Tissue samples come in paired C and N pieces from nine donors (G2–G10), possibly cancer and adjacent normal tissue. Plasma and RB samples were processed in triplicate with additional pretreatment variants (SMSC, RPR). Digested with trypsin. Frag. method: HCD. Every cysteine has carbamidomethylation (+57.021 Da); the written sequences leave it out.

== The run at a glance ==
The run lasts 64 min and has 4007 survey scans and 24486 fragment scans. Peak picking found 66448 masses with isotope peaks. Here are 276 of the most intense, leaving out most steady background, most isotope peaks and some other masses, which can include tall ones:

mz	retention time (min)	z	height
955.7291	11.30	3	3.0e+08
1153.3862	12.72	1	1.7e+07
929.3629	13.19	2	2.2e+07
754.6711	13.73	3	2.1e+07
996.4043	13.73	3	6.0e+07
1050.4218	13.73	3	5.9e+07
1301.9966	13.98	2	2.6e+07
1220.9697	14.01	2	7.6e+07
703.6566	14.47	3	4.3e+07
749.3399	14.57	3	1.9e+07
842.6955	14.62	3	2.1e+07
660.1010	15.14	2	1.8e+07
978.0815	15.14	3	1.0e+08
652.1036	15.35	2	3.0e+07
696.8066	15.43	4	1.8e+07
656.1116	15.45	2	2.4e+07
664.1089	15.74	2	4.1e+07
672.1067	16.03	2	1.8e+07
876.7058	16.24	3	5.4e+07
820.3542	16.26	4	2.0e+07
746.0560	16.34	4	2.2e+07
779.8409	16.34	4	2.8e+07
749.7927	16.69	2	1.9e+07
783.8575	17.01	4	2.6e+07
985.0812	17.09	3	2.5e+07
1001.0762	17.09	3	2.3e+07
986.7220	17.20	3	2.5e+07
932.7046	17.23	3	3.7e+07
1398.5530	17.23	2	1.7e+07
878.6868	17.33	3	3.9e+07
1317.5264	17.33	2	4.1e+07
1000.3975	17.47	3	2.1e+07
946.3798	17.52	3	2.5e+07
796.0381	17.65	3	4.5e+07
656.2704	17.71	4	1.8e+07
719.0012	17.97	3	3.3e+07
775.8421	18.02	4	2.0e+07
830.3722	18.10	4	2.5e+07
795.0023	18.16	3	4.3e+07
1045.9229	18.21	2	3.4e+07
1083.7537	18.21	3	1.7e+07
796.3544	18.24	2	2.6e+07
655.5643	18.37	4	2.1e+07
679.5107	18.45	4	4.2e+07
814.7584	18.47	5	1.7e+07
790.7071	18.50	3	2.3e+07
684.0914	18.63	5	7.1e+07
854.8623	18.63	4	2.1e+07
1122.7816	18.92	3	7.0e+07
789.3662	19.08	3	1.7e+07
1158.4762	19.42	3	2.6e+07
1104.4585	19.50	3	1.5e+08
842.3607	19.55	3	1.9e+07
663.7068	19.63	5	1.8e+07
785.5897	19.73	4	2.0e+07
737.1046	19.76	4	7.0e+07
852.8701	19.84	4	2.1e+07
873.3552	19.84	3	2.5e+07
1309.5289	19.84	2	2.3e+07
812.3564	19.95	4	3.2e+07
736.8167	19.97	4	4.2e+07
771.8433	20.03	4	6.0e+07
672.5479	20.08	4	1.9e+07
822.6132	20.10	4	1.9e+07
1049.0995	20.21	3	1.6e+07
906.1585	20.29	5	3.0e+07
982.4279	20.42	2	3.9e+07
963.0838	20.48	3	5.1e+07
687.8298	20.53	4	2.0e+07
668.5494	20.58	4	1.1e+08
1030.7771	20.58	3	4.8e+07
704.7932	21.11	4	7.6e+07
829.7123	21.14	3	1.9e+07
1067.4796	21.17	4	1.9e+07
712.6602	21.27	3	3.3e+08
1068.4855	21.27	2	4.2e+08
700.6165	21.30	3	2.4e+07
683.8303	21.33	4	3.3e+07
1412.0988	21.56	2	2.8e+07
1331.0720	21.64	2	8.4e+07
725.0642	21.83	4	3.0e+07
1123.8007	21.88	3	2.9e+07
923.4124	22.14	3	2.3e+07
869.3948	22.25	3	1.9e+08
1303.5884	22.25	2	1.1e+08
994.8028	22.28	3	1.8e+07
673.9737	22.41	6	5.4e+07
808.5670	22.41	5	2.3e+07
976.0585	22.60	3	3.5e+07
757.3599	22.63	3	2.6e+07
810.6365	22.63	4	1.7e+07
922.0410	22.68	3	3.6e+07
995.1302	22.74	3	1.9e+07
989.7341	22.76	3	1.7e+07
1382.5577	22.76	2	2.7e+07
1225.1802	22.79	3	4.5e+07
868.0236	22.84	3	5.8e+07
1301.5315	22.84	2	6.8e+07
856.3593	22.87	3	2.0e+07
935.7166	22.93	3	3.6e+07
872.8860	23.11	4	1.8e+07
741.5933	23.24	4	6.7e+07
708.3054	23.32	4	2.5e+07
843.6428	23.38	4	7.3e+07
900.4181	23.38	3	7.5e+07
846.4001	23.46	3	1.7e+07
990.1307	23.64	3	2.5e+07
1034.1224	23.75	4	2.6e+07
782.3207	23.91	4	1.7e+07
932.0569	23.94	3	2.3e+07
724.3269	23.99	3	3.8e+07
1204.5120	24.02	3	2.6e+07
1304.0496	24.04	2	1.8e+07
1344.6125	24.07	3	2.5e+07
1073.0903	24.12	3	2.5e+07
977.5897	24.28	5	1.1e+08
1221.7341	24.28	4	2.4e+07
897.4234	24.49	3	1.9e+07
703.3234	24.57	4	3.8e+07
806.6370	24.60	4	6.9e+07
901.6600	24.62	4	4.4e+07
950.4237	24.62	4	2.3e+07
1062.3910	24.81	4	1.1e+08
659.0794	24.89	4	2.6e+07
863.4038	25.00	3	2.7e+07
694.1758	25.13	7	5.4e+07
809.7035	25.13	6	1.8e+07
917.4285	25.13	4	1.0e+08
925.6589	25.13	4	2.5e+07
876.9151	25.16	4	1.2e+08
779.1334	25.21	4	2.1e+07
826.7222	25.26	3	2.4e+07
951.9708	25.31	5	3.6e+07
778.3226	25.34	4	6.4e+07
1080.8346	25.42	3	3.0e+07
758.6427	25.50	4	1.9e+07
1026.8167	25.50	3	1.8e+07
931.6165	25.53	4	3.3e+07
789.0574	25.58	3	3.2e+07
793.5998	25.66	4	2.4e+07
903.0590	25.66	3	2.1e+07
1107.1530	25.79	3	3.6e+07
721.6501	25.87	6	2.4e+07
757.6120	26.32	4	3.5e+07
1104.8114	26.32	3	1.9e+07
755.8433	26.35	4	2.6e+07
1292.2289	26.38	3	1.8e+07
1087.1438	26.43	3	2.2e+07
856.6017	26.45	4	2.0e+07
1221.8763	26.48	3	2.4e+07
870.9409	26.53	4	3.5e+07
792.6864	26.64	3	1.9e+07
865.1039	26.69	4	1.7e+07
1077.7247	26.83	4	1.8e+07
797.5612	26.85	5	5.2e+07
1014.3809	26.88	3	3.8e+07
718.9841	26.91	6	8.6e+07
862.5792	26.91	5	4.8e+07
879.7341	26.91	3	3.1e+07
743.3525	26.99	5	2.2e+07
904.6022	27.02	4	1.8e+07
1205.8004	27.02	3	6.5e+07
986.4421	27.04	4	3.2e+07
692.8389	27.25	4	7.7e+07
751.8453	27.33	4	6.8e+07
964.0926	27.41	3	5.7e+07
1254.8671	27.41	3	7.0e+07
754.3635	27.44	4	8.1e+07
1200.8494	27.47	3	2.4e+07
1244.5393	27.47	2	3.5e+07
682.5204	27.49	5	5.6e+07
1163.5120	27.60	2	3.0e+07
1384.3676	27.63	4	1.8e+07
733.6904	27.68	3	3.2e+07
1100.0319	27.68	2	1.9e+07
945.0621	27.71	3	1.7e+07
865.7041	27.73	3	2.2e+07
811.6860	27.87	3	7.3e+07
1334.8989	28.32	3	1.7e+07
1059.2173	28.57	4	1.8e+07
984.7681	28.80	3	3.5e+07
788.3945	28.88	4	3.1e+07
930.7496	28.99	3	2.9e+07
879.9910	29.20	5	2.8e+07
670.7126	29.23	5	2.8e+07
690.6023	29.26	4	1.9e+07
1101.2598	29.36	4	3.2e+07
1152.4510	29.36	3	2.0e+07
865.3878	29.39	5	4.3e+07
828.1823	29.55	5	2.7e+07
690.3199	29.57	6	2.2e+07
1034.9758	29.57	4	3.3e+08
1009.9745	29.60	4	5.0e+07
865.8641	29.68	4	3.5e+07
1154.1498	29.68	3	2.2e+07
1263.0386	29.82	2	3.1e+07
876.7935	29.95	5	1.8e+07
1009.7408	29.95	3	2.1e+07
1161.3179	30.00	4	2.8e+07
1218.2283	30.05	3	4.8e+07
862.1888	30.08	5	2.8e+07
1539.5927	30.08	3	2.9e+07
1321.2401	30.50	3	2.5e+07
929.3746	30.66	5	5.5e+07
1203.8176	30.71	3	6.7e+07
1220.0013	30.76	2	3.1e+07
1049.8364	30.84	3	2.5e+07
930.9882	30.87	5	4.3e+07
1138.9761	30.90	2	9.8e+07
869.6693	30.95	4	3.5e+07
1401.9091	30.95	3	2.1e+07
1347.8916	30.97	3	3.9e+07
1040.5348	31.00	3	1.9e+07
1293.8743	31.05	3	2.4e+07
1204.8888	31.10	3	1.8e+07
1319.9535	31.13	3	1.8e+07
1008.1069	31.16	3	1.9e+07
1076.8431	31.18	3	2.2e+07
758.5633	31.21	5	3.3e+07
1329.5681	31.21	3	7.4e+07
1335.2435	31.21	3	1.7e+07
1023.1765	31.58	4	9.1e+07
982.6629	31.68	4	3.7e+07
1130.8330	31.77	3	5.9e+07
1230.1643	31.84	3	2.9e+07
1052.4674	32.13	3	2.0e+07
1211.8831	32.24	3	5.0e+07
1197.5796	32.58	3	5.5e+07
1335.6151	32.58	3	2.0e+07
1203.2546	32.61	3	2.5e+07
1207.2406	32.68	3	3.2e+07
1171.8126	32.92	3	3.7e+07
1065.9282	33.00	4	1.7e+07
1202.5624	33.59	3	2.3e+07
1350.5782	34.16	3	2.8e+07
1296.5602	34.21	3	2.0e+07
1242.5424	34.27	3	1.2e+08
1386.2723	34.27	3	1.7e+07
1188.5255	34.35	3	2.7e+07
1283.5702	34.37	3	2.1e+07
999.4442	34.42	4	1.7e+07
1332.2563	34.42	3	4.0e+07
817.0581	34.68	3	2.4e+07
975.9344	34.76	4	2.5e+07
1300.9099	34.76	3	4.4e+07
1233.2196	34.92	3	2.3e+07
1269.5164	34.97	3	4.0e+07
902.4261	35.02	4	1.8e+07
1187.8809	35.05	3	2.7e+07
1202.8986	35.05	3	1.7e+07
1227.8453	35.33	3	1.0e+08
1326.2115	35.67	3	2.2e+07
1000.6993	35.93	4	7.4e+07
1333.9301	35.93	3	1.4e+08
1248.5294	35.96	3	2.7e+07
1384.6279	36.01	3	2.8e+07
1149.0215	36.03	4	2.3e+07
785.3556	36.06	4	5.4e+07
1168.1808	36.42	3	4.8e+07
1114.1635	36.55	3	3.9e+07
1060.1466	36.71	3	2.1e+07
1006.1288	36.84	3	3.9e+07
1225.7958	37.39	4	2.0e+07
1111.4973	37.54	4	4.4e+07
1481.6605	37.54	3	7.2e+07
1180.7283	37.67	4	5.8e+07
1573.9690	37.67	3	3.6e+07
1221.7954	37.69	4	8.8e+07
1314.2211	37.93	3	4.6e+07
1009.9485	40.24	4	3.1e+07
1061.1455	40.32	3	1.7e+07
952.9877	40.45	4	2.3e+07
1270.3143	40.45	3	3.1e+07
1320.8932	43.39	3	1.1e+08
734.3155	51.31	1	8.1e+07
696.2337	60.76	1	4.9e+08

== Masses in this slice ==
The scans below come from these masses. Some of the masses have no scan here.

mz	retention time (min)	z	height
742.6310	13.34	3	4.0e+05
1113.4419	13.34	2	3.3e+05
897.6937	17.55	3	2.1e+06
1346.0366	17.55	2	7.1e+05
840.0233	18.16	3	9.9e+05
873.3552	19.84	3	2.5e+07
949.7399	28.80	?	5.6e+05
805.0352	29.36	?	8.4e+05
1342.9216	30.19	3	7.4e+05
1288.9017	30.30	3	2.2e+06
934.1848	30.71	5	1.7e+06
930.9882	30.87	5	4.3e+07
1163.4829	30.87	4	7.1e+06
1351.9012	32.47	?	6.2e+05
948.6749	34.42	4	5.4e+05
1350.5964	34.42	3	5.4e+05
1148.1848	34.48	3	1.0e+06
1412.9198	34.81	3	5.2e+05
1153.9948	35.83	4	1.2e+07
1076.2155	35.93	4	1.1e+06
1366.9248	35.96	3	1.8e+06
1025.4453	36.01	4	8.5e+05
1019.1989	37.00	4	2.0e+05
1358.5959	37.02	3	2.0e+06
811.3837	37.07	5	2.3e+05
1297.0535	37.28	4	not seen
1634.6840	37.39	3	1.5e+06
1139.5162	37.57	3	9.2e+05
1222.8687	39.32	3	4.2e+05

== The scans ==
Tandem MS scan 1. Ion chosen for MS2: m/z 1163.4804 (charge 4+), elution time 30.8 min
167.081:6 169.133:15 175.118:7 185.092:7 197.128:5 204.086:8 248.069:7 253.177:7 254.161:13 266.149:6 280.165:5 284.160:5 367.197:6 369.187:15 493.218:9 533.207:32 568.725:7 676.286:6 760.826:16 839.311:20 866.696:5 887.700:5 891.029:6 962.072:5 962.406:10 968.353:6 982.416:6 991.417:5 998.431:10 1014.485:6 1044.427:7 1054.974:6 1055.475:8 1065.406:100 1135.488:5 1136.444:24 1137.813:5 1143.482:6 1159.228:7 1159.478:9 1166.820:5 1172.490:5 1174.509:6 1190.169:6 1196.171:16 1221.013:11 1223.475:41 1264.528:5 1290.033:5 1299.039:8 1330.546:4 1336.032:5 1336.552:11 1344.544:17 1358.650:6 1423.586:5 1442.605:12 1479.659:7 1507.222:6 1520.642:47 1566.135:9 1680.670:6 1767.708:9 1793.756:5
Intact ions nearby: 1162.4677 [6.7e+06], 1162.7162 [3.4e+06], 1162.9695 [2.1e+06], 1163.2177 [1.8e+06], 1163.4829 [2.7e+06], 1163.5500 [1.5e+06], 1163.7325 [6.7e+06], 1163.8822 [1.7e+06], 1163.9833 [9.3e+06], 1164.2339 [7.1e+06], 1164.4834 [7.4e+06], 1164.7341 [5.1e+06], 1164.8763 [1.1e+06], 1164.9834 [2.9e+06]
Rank 1: RPDFCPLQCPAHSHYELCGDSCPVSCPSLSAPEGCESACR (99%)
Ions assigned:
int. PS-H2O	167.081
int. PV-CO	169.133
y1	175.118
int. PS	185.092
int. PV	197.128
int. SC	248.069
b2	254.161
int. PVS-H2O	266.149
int. PVS	284.160
b3	369.187
y4	493.218
y9²⁺	533.207
y10²⁺	568.725
b5	676.286
y14²⁺	760.826
y7	839.311
b24³⁺	962.072
b24³⁺+i	962.406
y8	968.353
y18²⁺	982.416
b16²⁺	998.431
b8	1014.485
b26³⁺	1044.427
b17²⁺	1054.974
b17²⁺+i	1055.475
y9	1065.406
y10	1136.444
b29³⁺	1143.482
precursor-NH3⁴⁺	1159.228
precursor-NH3⁴⁺+i	1159.478
b30³⁺	1172.490
b9	1174.509
b31³⁺	1196.171
b20²⁺	1221.013
y11	1223.475
b21²⁺	1264.528
b22-NH3²⁺	1336.032
y12	1336.552
b22²⁺	1344.544
y13	1423.586
b24²⁺	1442.605
b12	1479.659
y14	1520.642
b26²⁺	1566.135
y15	1680.670
y16	1767.708
b31²⁺	1793.756

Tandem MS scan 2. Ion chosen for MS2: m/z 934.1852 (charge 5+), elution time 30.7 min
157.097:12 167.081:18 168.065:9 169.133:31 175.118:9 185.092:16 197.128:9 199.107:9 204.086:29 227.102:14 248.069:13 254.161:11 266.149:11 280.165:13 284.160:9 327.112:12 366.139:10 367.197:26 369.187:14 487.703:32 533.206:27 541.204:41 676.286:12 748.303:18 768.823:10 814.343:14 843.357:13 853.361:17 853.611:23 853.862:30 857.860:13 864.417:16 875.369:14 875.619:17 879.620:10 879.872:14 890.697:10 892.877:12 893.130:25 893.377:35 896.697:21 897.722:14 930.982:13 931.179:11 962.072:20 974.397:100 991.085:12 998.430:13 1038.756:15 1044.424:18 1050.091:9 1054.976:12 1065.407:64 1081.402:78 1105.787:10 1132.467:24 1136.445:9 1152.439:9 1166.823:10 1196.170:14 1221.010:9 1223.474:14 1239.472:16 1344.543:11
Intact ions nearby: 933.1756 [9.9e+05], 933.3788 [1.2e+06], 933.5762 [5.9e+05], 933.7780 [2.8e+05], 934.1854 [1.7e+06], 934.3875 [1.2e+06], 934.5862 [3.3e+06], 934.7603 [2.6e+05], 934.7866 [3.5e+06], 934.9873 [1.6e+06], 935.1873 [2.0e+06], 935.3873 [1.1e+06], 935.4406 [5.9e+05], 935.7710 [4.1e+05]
Rank 1: RPDFCPLQCPAHSHYELCGDSCPVSCPSLSAP[Oxidation]EGCESACR (25%); RPDFCPLQCPAHSHYELCGDSCPVSCP[Oxidation]SLSAPEGCESACR (10%); none of these (65%)
The peaks do not settle the modification site.
Ions assigned (first sequence):
y1	175.118
b2	254.161
int. PVS-H2O	266.149
int. PVS	284.160
b3	369.187
y9²⁺	541.204
b5	676.286
y14²⁺	768.823
b20³⁺	814.343
b21³⁺	843.357
b22³⁺	896.697
b24³⁺	962.072
b25³⁺	991.085
b16²⁺	998.430
b26³⁺	1044.424
b17²⁺	1054.976
y9	1081.402
b28³⁺	1105.787
y10	1152.439
b31³⁺	1196.170
b20²⁺	1221.010
y11	1239.472
b22²⁺	1344.543

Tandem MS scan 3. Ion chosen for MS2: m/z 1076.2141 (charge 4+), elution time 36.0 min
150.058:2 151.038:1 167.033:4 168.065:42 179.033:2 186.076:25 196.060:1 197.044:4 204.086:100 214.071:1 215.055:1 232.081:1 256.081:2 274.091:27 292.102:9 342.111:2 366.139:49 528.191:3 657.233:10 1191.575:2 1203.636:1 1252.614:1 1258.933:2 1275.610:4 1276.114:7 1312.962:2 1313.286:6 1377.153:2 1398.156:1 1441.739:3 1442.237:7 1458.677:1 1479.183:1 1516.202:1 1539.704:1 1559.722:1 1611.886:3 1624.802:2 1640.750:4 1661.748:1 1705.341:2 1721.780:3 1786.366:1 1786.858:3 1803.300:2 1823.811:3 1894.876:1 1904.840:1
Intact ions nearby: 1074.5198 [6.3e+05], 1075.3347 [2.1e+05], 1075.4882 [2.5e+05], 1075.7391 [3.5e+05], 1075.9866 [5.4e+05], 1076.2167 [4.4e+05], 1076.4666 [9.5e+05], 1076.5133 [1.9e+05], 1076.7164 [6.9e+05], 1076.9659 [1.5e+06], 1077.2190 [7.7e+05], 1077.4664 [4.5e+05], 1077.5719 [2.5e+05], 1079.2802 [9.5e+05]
Rank 1: not identified

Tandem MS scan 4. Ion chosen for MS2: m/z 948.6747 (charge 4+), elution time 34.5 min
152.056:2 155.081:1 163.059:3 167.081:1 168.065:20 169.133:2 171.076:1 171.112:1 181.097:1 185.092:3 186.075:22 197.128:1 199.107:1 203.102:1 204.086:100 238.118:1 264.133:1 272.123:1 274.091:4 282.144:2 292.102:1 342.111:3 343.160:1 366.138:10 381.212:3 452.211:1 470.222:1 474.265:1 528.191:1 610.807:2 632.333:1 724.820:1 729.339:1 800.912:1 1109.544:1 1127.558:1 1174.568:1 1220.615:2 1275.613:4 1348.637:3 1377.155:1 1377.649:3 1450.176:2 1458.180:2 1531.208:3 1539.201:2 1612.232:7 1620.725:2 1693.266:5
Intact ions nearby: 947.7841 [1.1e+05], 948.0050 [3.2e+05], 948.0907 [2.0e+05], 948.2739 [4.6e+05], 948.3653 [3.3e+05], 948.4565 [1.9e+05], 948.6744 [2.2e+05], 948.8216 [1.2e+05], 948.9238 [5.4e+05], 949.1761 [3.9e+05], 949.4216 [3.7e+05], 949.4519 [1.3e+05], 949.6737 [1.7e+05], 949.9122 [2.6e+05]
Rank 1: unassigned

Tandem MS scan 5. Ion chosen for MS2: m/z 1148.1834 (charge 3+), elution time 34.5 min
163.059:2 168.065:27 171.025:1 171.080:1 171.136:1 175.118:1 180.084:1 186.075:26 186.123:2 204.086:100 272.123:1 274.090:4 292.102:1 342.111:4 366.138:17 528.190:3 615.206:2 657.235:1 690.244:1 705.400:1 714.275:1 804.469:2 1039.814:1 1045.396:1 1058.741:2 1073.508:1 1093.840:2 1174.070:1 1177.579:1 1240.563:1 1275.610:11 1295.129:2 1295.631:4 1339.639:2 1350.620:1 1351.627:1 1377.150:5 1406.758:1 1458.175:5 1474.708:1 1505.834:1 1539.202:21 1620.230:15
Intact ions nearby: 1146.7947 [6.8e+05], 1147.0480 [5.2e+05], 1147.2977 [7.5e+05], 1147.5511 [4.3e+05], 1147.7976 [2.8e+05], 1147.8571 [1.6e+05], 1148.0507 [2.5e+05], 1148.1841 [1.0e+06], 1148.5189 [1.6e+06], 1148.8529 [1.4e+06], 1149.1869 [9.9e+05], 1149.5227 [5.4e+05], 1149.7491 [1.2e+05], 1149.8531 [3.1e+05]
Rank 1: LAGKPTHVNVSVVMAEVDGTCY with an N-glycan of about 1095 Da, composition not settled (90%)
Ions assigned:
HexNAc-2H2O	168.065
HexNAc-H2O	186.075
int. GK	186.123
HexNAc	204.086
int. VDG	272.123
y2	342.111
HexHexNAc	366.138
Hex2HexNAc	528.190
y5	615.206
b7	705.400
y6	714.275
b8	804.469
y9	1045.396
Y0²⁺	1174.070
Y1²⁺	1275.610
Y2²⁺	1377.150
Y3²⁺	1458.175
Y4²⁺	1539.202
Y5²⁺	1620.230

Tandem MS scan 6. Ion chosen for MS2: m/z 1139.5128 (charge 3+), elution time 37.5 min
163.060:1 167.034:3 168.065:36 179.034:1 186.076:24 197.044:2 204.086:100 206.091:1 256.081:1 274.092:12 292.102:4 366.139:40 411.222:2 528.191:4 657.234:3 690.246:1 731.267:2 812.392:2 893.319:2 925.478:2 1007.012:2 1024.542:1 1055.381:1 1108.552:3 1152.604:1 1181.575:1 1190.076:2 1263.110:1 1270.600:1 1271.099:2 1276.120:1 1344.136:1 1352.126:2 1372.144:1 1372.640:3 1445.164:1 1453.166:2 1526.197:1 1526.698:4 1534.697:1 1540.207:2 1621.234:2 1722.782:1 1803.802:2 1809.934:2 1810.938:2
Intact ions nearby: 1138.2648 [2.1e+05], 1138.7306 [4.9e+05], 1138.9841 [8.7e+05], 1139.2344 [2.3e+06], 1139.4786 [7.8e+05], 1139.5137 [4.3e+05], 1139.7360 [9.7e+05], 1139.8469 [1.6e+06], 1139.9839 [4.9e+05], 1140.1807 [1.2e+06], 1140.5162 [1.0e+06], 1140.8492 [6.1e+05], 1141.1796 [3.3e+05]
Rank 1: LNDTTLQVLNTWYTK, glycosylated (about 1607 Da of glycan, composition uncertain) (90%)
Ions assigned:
HexNAc-2H2O	168.065
HexNAc-H2O	186.076
HexNAc	204.086
HexHexNAc	366.139
y3	411.222
Hex2HexNAc	528.191
y6	812.392
y7	925.478
Y1²⁺	1007.012
y8	1024.542
Y2²⁺	1108.552
y9	1152.604
Y2+Fuc²⁺	1181.575
Y4²⁺	1270.600
Y4²⁺+i	1271.099
Y0	1809.934
Y0+i	1810.938

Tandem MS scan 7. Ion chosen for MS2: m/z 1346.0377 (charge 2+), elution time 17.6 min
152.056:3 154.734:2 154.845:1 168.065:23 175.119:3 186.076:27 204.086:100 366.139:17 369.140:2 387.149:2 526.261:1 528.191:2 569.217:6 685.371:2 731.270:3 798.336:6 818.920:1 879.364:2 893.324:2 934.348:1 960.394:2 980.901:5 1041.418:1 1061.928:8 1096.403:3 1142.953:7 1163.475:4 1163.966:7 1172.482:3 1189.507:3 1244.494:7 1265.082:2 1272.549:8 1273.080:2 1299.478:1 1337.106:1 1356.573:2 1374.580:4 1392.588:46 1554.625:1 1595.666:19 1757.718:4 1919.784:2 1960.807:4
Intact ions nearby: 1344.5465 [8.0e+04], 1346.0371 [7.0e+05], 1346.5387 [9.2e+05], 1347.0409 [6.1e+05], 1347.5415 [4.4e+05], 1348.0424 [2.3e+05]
Rank 1: EEQYN[Glycan:HexNAc5Hex3]STYR (90%)
Ions assigned:
HexNAc-2H2O	168.065
y1	175.119
HexNAc-H2O	186.076
HexNAc	204.086
HexHexNAc	366.139
b3-H2O	369.140
b3	387.149
y4	526.261
Hex2HexNAc	528.191
Y2²⁺	798.336
Y3²⁺	879.364
Y4²⁺	960.394
Y5²⁺	1041.418
Y0	1189.507
Y1	1392.588
Y2	1595.666
Y3	1757.718
Y4	1919.784

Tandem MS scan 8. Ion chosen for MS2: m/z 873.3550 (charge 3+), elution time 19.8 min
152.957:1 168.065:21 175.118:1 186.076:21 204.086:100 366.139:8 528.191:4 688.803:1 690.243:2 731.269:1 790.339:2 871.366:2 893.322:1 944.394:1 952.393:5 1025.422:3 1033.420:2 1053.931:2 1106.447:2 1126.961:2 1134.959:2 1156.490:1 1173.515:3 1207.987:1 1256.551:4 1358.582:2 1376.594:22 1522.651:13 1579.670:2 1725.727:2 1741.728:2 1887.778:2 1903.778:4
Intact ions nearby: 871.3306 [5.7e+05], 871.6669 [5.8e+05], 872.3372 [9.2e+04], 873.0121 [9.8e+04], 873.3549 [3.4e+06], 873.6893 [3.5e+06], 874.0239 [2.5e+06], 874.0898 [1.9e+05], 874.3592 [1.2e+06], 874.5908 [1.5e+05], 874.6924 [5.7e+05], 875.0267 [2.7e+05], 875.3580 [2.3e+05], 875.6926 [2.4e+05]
Rank 1: no peptide assigned

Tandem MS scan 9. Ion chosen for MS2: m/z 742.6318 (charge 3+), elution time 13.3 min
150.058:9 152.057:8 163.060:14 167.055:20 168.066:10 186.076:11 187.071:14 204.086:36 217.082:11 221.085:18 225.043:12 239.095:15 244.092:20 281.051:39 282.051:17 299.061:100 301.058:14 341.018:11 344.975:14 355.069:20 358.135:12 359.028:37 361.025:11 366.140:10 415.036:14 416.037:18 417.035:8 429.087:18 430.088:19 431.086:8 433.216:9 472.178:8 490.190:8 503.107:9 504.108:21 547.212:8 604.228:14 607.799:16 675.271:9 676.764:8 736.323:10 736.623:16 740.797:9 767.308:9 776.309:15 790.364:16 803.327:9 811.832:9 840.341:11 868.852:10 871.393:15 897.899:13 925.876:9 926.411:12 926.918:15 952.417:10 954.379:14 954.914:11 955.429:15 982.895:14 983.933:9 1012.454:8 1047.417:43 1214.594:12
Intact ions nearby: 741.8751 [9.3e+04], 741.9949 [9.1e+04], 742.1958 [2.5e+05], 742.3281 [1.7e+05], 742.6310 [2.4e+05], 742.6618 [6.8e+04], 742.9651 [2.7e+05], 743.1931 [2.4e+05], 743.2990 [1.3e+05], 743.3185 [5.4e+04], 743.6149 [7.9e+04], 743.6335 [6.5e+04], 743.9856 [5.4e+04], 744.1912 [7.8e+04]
Rank 1: TDNAGDQHGGGGGGGGGAGAAGGGGGGEN (90%)
Ions assigned:
b2	217.082
y2-H2O	244.092
y4-H2O	358.135
y6-H2O	472.178
y6	490.190
y7	547.212
y8	604.228
y9	675.271
b17²⁺	676.764
precursor-H2O³⁺	736.623
b19²⁺	740.797
b20-H2O²⁺	767.308
b20²⁺	776.309
y11	803.327
b21²⁺	811.832
b22²⁺	840.341
b23²⁺	868.852
b25²⁺	925.876
b26²⁺	954.379
b27²⁺	982.895
b28²⁺	1047.417

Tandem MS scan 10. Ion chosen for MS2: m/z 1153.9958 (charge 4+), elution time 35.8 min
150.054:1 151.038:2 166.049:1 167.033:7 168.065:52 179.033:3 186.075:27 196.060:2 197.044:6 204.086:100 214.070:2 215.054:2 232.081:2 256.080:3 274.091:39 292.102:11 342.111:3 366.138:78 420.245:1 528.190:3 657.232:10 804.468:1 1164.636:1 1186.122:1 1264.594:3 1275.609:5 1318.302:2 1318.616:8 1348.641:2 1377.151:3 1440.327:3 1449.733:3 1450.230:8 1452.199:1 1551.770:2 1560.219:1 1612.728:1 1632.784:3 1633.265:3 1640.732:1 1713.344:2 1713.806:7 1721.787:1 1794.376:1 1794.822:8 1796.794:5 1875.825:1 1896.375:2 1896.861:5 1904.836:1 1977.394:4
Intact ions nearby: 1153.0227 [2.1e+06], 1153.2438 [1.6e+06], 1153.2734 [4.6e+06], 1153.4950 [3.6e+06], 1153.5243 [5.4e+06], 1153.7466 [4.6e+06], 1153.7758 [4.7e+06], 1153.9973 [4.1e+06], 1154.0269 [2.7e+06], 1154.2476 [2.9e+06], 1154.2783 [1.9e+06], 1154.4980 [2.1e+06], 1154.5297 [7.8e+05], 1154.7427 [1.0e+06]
Rank 1: no confident match

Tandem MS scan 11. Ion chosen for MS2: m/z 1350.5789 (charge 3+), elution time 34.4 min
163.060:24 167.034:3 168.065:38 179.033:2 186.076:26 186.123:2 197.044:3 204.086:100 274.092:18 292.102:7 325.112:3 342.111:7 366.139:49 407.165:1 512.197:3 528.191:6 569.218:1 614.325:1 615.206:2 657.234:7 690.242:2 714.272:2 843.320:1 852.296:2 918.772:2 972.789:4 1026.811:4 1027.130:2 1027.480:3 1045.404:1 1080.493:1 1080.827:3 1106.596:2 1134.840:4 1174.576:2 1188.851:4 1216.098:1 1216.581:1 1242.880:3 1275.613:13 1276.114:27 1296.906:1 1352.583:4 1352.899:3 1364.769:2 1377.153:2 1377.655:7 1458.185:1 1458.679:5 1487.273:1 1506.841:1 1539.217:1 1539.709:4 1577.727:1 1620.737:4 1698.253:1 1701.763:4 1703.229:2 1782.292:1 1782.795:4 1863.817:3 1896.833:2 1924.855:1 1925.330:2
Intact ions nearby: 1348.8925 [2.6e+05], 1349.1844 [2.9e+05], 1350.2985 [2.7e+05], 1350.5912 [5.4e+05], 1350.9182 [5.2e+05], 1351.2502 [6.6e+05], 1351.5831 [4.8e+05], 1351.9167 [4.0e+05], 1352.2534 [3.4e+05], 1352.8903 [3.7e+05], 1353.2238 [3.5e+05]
Rank 1: none found

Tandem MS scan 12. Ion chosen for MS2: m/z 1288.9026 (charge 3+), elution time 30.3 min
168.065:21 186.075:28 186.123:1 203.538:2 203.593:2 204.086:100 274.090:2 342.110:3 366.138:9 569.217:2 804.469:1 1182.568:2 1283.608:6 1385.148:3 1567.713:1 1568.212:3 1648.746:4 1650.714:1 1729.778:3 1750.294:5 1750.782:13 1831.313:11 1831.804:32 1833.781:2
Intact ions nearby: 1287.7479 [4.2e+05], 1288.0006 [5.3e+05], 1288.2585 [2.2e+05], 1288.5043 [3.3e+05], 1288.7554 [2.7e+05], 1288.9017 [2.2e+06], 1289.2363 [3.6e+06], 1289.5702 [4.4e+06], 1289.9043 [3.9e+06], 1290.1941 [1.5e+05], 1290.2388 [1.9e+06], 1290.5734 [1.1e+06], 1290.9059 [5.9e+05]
Rank 1: no confident match

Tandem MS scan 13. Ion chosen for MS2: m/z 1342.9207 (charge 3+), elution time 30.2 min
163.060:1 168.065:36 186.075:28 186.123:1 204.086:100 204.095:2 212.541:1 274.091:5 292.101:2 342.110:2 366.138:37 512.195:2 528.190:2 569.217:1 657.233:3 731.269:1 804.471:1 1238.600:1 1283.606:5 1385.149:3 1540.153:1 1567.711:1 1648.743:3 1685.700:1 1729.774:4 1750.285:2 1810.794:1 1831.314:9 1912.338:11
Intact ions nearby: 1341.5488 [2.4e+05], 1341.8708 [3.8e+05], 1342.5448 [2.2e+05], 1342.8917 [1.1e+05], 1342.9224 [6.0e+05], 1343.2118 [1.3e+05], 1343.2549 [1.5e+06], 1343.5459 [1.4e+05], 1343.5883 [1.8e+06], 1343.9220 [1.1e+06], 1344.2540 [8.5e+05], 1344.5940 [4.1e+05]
Rank 1: no peptide assigned

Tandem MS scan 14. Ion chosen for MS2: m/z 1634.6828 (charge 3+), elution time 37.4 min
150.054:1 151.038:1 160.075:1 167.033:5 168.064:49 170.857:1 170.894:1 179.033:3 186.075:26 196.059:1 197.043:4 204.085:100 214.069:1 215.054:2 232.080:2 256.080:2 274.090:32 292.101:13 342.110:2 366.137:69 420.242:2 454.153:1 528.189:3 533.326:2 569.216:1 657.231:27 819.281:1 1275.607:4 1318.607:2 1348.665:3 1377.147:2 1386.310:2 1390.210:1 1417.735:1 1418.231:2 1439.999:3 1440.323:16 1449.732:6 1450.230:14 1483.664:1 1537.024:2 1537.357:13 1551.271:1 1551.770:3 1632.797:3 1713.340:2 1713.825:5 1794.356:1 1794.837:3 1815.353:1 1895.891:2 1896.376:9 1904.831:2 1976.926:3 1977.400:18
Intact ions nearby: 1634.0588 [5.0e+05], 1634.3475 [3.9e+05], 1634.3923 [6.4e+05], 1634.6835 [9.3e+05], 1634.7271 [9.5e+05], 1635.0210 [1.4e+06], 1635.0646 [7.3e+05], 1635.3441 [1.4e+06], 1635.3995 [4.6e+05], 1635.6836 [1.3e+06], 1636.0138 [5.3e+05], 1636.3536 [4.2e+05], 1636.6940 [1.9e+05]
Rank 1: no peptide assigned

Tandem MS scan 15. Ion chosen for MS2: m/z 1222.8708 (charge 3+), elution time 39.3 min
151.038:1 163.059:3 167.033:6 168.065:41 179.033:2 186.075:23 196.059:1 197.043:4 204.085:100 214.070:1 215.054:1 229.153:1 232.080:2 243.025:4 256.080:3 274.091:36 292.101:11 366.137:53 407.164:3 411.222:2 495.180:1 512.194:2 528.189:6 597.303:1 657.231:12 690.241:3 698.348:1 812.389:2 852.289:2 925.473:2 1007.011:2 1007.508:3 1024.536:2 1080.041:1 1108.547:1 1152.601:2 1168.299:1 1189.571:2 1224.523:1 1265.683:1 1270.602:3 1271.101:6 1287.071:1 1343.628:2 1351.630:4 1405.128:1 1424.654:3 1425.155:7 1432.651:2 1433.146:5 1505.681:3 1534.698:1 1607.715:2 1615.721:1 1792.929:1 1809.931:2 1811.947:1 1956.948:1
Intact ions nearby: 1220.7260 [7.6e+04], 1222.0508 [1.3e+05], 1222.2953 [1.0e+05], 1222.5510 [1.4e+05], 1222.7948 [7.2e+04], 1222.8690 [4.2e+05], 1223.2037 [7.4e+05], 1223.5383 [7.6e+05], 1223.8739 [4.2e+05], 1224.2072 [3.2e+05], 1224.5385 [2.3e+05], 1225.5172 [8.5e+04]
Rank 1: LN[Glycan:HexNAc3Hex5Fuc1NeuAc1]DTTLQVLNTWYTK (90%)
Ions assigned:
HexNAc-2H2O	168.065
HexNAc-H2O	186.075
HexNAc	204.085
NeuAc-H2O	274.091
NeuAc	292.101
HexHexNAc	366.137
y3	411.222
HexHexNAcFuc	512.194
Hex2HexNAc	528.189
y4	597.303
HexHexNAcNeuAc	657.231
y5	698.348
y6	812.389
y7	925.473
Y1²⁺	1007.011
y8-NH3	1007.508
y8	1024.536
Y1+Fuc²⁺	1080.041
Y2²⁺	1108.547
y9	1152.601
Y3²⁺	1189.571
y10	1265.683
Y4²⁺	1270.602
Y4²⁺+i	1271.101
Y5²⁺	1351.630
Y0	1809.931

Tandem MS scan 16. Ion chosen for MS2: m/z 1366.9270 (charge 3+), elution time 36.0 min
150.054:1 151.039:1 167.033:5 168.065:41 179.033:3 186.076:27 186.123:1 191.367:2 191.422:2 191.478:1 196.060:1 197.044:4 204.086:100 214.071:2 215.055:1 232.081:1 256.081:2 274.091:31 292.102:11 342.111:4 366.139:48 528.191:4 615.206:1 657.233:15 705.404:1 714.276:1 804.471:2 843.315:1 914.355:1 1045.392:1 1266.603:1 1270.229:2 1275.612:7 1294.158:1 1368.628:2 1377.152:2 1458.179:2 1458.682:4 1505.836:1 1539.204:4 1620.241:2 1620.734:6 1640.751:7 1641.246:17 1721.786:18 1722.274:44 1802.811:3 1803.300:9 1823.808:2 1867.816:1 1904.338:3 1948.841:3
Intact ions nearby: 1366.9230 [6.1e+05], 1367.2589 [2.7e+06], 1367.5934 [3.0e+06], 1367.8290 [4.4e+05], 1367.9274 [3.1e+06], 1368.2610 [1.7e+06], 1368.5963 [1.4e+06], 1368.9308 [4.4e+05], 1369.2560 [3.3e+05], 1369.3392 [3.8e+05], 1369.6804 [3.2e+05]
Rank 1: LAGKPTHVN[Glycan:HexNAc4Hex4NeuAc1]VSVVMAEVDGTCY (90%)
Ions assigned:
HexNAc-2H2O	168.065
HexNAc-H2O	186.076
int. GK	186.123
HexNAc	204.086
NeuAc-H2O	274.091
NeuAc	292.102
y2	342.111
HexHexNAc	366.139
Hex2HexNAc	528.191
y5	615.206
HexHexNAcNeuAc	657.233
b7	705.404
y6	714.276
b8	804.471
y7	843.315
y8	914.355
y9	1045.392
Y1²⁺	1275.612
Y2²⁺	1377.152
Y3²⁺	1458.179
Y3²⁺+i	1458.682
Y4²⁺	1539.204
Y5²⁺	1620.241
Y5²⁺+i	1620.734

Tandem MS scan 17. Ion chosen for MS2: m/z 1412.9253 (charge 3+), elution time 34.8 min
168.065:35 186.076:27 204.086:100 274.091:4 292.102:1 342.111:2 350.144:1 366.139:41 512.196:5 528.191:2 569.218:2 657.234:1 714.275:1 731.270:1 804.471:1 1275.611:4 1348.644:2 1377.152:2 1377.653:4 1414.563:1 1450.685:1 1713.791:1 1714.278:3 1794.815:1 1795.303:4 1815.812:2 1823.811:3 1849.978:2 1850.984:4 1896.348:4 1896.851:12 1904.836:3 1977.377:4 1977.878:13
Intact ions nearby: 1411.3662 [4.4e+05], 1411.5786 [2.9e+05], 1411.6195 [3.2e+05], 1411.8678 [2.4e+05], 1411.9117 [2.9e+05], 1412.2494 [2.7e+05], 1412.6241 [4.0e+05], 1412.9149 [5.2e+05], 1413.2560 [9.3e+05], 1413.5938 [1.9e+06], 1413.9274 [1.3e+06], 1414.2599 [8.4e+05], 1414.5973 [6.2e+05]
Rank 1: no peptide assigned

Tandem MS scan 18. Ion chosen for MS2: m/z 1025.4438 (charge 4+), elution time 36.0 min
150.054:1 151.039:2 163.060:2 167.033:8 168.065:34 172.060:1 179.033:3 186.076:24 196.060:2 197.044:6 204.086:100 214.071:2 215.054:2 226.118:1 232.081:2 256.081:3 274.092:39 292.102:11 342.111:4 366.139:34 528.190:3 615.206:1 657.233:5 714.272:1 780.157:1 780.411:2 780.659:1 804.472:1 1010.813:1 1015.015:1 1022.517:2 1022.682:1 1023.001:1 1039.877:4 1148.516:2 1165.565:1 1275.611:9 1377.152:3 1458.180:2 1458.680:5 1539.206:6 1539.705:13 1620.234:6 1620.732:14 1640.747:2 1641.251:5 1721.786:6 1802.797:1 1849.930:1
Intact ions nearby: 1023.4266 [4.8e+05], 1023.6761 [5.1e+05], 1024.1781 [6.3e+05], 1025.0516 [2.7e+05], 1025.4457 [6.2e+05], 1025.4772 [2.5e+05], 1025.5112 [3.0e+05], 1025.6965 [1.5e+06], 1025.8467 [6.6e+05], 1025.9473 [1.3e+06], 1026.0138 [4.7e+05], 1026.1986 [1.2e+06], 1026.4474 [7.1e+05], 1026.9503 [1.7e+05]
Rank 1: no confident match

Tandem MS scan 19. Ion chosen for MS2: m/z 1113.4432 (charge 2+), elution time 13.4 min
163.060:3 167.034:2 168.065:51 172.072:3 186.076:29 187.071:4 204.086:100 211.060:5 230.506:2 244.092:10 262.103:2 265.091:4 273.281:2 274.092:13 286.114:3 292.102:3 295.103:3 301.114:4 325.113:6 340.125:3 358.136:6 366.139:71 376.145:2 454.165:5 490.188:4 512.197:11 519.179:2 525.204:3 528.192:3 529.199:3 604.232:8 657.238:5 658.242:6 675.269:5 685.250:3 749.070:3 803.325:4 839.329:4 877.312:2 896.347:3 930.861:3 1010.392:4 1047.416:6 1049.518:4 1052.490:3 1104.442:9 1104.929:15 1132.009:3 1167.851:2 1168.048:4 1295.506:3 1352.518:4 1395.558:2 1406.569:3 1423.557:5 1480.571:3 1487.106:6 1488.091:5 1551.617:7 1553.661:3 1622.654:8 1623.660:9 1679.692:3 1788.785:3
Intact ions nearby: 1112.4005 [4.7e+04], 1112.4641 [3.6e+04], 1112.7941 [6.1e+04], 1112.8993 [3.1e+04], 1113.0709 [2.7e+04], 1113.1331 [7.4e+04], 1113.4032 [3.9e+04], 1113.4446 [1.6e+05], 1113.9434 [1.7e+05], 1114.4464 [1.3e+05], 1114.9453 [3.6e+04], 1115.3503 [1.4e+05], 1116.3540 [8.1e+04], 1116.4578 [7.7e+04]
The same neutral mass as scan 9, at another charge and at about the same time. The peaks in common include scan 9's b28²⁺, y6, y8, y9 and y11.
Rank 1: TDNAGDQHGGGGGGGGGAGAAGGGGGGEN (99%)
Ions assigned:
int. GGG	172.072
y2-H2O	244.092
y2	262.103
y3-H2O	301.114
y4-H2O	358.136
y4	376.145
y6	490.188
y7-H2O	529.199
y8	604.232
y9-NH3	658.242
y9	675.269
b7-NH3	685.250
y11	803.325
b8	839.329
b9	896.347
b11	1010.392
b28²⁺	1047.416
precursor-H2O²⁺	1104.442
precursor-NH3²⁺	1104.929
b16	1295.506
b17	1352.518
a18	1395.558
b18	1423.557
b19	1480.571
b20	1551.617
b21	1622.654
b21+i	1623.660

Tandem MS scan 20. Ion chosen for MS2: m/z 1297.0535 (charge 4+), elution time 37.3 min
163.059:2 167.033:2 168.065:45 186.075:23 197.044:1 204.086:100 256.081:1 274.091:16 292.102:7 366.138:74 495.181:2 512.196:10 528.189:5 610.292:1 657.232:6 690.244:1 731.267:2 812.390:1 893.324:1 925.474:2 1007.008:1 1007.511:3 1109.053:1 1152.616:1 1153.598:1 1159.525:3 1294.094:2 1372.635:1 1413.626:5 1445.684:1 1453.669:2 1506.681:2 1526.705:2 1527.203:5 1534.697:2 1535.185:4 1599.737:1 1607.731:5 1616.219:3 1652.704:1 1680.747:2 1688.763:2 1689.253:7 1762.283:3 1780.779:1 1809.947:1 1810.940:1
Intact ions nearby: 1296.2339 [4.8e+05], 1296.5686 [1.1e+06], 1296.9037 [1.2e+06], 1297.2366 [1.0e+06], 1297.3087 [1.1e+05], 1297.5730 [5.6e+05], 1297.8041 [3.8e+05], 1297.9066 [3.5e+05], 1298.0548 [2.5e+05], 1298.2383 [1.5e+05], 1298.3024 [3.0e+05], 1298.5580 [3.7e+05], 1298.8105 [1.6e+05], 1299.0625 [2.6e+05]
Rank 1: LNDTTLQVLNTWYTK plus an N-glycan near 3373 Da; its composition is open, taking the precursor as the M+2 isotope peak (90%)
Ions assigned:
HexNAc-2H2O	168.065
HexNAc-H2O	186.075
HexNAc	204.086
NeuAc-H2O	274.091
NeuAc	292.102
HexHexNAc	366.138
HexHexNAcFuc	512.196
Hex2HexNAc	528.189
HexHexNAcNeuAc	657.232
y6	812.390
y7	925.474
Y1²⁺	1007.008
y8-NH3	1007.511
y9	1152.616
Y0	1809.947
Y0+i	1810.940

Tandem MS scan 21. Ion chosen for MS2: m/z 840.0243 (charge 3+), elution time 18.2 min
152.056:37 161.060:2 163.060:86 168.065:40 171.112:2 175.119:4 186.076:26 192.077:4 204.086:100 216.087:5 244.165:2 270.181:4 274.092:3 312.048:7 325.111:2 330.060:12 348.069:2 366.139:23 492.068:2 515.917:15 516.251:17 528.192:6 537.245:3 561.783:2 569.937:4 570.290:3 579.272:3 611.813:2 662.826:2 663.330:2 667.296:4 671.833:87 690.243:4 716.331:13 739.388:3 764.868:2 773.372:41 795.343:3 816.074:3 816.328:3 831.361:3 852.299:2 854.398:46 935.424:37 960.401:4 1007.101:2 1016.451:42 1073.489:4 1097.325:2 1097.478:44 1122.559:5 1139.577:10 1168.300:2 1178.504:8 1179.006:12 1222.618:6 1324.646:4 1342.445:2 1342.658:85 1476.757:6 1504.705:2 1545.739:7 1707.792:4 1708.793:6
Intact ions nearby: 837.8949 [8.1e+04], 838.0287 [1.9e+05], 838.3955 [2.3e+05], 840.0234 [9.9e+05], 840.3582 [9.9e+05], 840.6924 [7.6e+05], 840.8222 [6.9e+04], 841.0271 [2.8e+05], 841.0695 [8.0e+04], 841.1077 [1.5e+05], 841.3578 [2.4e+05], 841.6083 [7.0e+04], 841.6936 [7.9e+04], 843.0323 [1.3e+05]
Rank 1: LGVIEDHSN[Glycan:HexNAc2Hex6]R (90%)
Ions assigned:
HexNAc-2H2O	168.065
b2	171.112
y1	175.119
HexNAc-H2O	186.076
HexNAc	204.086
b3	270.181
HexHexNAc	366.139
Y2³⁺	515.917
Y2³⁺+i	516.251
Hex2HexNAc	528.192
Y3³⁺	569.937
Y0²⁺	570.290
Y1²⁺	671.833
Y2²⁺	773.372
Y3²⁺	854.398
Y4²⁺	935.424
Y5²⁺	1016.451
Y0	1139.577
Y1	1342.658
Y2	1545.739
Y3	1707.792
Y3+i	1708.793

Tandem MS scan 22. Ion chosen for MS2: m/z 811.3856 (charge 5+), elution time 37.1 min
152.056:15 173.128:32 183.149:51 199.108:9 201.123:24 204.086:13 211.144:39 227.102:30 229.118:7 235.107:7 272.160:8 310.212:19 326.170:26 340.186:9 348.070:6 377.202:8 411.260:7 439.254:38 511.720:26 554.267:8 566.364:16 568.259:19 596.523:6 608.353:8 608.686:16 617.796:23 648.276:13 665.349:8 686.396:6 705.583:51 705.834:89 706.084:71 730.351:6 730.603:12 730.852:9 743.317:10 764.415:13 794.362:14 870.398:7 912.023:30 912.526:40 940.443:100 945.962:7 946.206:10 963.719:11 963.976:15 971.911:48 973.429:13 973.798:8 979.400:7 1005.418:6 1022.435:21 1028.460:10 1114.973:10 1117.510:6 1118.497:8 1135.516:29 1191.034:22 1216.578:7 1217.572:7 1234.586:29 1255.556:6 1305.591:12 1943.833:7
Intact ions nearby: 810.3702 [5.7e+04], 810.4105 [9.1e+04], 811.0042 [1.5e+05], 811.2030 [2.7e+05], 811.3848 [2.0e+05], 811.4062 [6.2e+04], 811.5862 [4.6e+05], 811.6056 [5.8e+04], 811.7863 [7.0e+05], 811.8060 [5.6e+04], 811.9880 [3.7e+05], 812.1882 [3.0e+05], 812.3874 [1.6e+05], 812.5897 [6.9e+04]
Rank 1: YASICQQNGLVPIVEPEVIPDGDHDLEHCQYVTEK (90%)
Ions assigned:
b2	235.107
int. ASI	272.160
int. LVP	310.212
int. VEP	326.170
y3	377.202
int. PIVE	439.254
y16³⁺	648.276
int. PIVEPE	665.349
y20³⁺	794.362
y22³⁺	870.398
y24³⁺	940.443
y16²⁺	971.911
b9-NH3	1005.418
b9	1022.435
y17²⁺	1028.460
b10-H2O	1117.510
b10-NH3	1118.497
b10	1135.516
y20²⁺	1191.034
b11-H2O	1216.578
b11-H2O+i	1217.572
b11	1234.586
y21²⁺	1255.556

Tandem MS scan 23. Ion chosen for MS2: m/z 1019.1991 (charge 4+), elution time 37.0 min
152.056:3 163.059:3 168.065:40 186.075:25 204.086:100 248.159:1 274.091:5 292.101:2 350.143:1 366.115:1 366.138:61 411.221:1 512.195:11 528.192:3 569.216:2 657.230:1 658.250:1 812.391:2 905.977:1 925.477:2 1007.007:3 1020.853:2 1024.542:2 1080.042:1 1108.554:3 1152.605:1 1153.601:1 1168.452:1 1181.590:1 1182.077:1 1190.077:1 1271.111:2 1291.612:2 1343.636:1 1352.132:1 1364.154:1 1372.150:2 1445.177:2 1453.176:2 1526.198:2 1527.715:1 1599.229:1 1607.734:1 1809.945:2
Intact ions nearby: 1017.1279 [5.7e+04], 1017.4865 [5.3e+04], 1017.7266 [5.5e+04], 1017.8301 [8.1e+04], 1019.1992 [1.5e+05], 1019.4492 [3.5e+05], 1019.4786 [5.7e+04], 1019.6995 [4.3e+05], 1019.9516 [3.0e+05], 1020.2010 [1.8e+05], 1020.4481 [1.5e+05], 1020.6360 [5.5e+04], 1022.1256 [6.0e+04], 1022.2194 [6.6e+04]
Rank 1: LN[Glycan:HexNAc5Hex5Fuc1NeuAc1]DTTLQVLNTWYTK picked at isotope +1 (90%)
Ions assigned:
HexNAc-2H2O	168.065
HexNAc-H2O	186.075
HexNAc	204.086
y2	248.159
NeuAc-H2O	274.091
NeuAc	292.101
HexHexNAc	366.138
y3	411.221
HexHexNAcFuc	512.195
Hex2HexNAc	528.192
HexHexNAcNeuAc	657.230
y6	812.391
y7	925.477
Y1²⁺	1007.007
y8	1024.542
Y1+Fuc²⁺	1080.042
Y2²⁺	1108.554
y9	1152.605
y9+i	1153.601
Y2+Fuc²⁺	1181.590
Y0	1809.945

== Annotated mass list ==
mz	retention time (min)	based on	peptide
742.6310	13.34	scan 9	TDNAGDQHGGGGGGGGGAGAAGGGGGGEN
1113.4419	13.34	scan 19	TDNAGDQHGGGGGGGGGAGAAGGGGGGEN
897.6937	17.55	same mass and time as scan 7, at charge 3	EEQYN[Glycan:HexNAc5Hex3]STYR
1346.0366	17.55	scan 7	EEQYN[Glycan:HexNAc5Hex3]STYR
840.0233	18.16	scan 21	LGVIEDHSN[Glycan:HexNAc2Hex6]R
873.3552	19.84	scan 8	no label
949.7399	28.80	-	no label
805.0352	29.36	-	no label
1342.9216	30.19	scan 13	no label
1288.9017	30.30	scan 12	no label
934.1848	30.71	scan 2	RPDFCPLQCPAHSHYELCGDSCPVSCPSLSAP[Oxidation]EGCESACR (only a guess)
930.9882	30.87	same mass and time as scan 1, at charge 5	RPDFCPLQCPAHSHYELCGDSCPVSCPSLSAPEGCESACR
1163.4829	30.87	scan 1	RPDFCPLQCPAHSHYELCGDSCPVSCPSLSAPEGCESACR
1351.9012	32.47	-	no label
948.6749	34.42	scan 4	no label
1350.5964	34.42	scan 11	no label
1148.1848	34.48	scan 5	LAGKPTHVNVSVVMAEVDGTCY carrying about 1095 Da of N-glycan of unsettled composition
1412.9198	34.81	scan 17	no label
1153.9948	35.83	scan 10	no label
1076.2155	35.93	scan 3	no label
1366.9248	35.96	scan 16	LAGKPTHVN[Glycan:HexNAc4Hex4NeuAc1]VSVVMAEVDGTCY
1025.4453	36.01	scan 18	no label
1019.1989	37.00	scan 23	LN[Glycan:HexNAc5Hex5Fuc1NeuAc1]DTTLQVLNTWYTK picked at isotope +1
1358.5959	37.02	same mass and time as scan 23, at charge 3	LN[Glycan:HexNAc5Hex5Fuc1NeuAc1]DTTLQVLNTWYTK picked at isotope +1
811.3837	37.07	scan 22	YASICQQNGLVPIVEPEVIPDGDHDLEHCQYVTEK
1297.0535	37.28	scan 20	LNDTTLQVLNTWYTK with an N-glycan of about 3373 Da, composition not settled, taking the precursor as the M+2 isotope peak
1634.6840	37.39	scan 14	no label
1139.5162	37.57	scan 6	LNDTTLQVLNTWYTK with an N-glycan of about 1607 Da, composition not settled
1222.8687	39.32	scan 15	LN[Glycan:HexNAc3Hex5Fuc1NeuAc1]DTTLQVLNTWYTK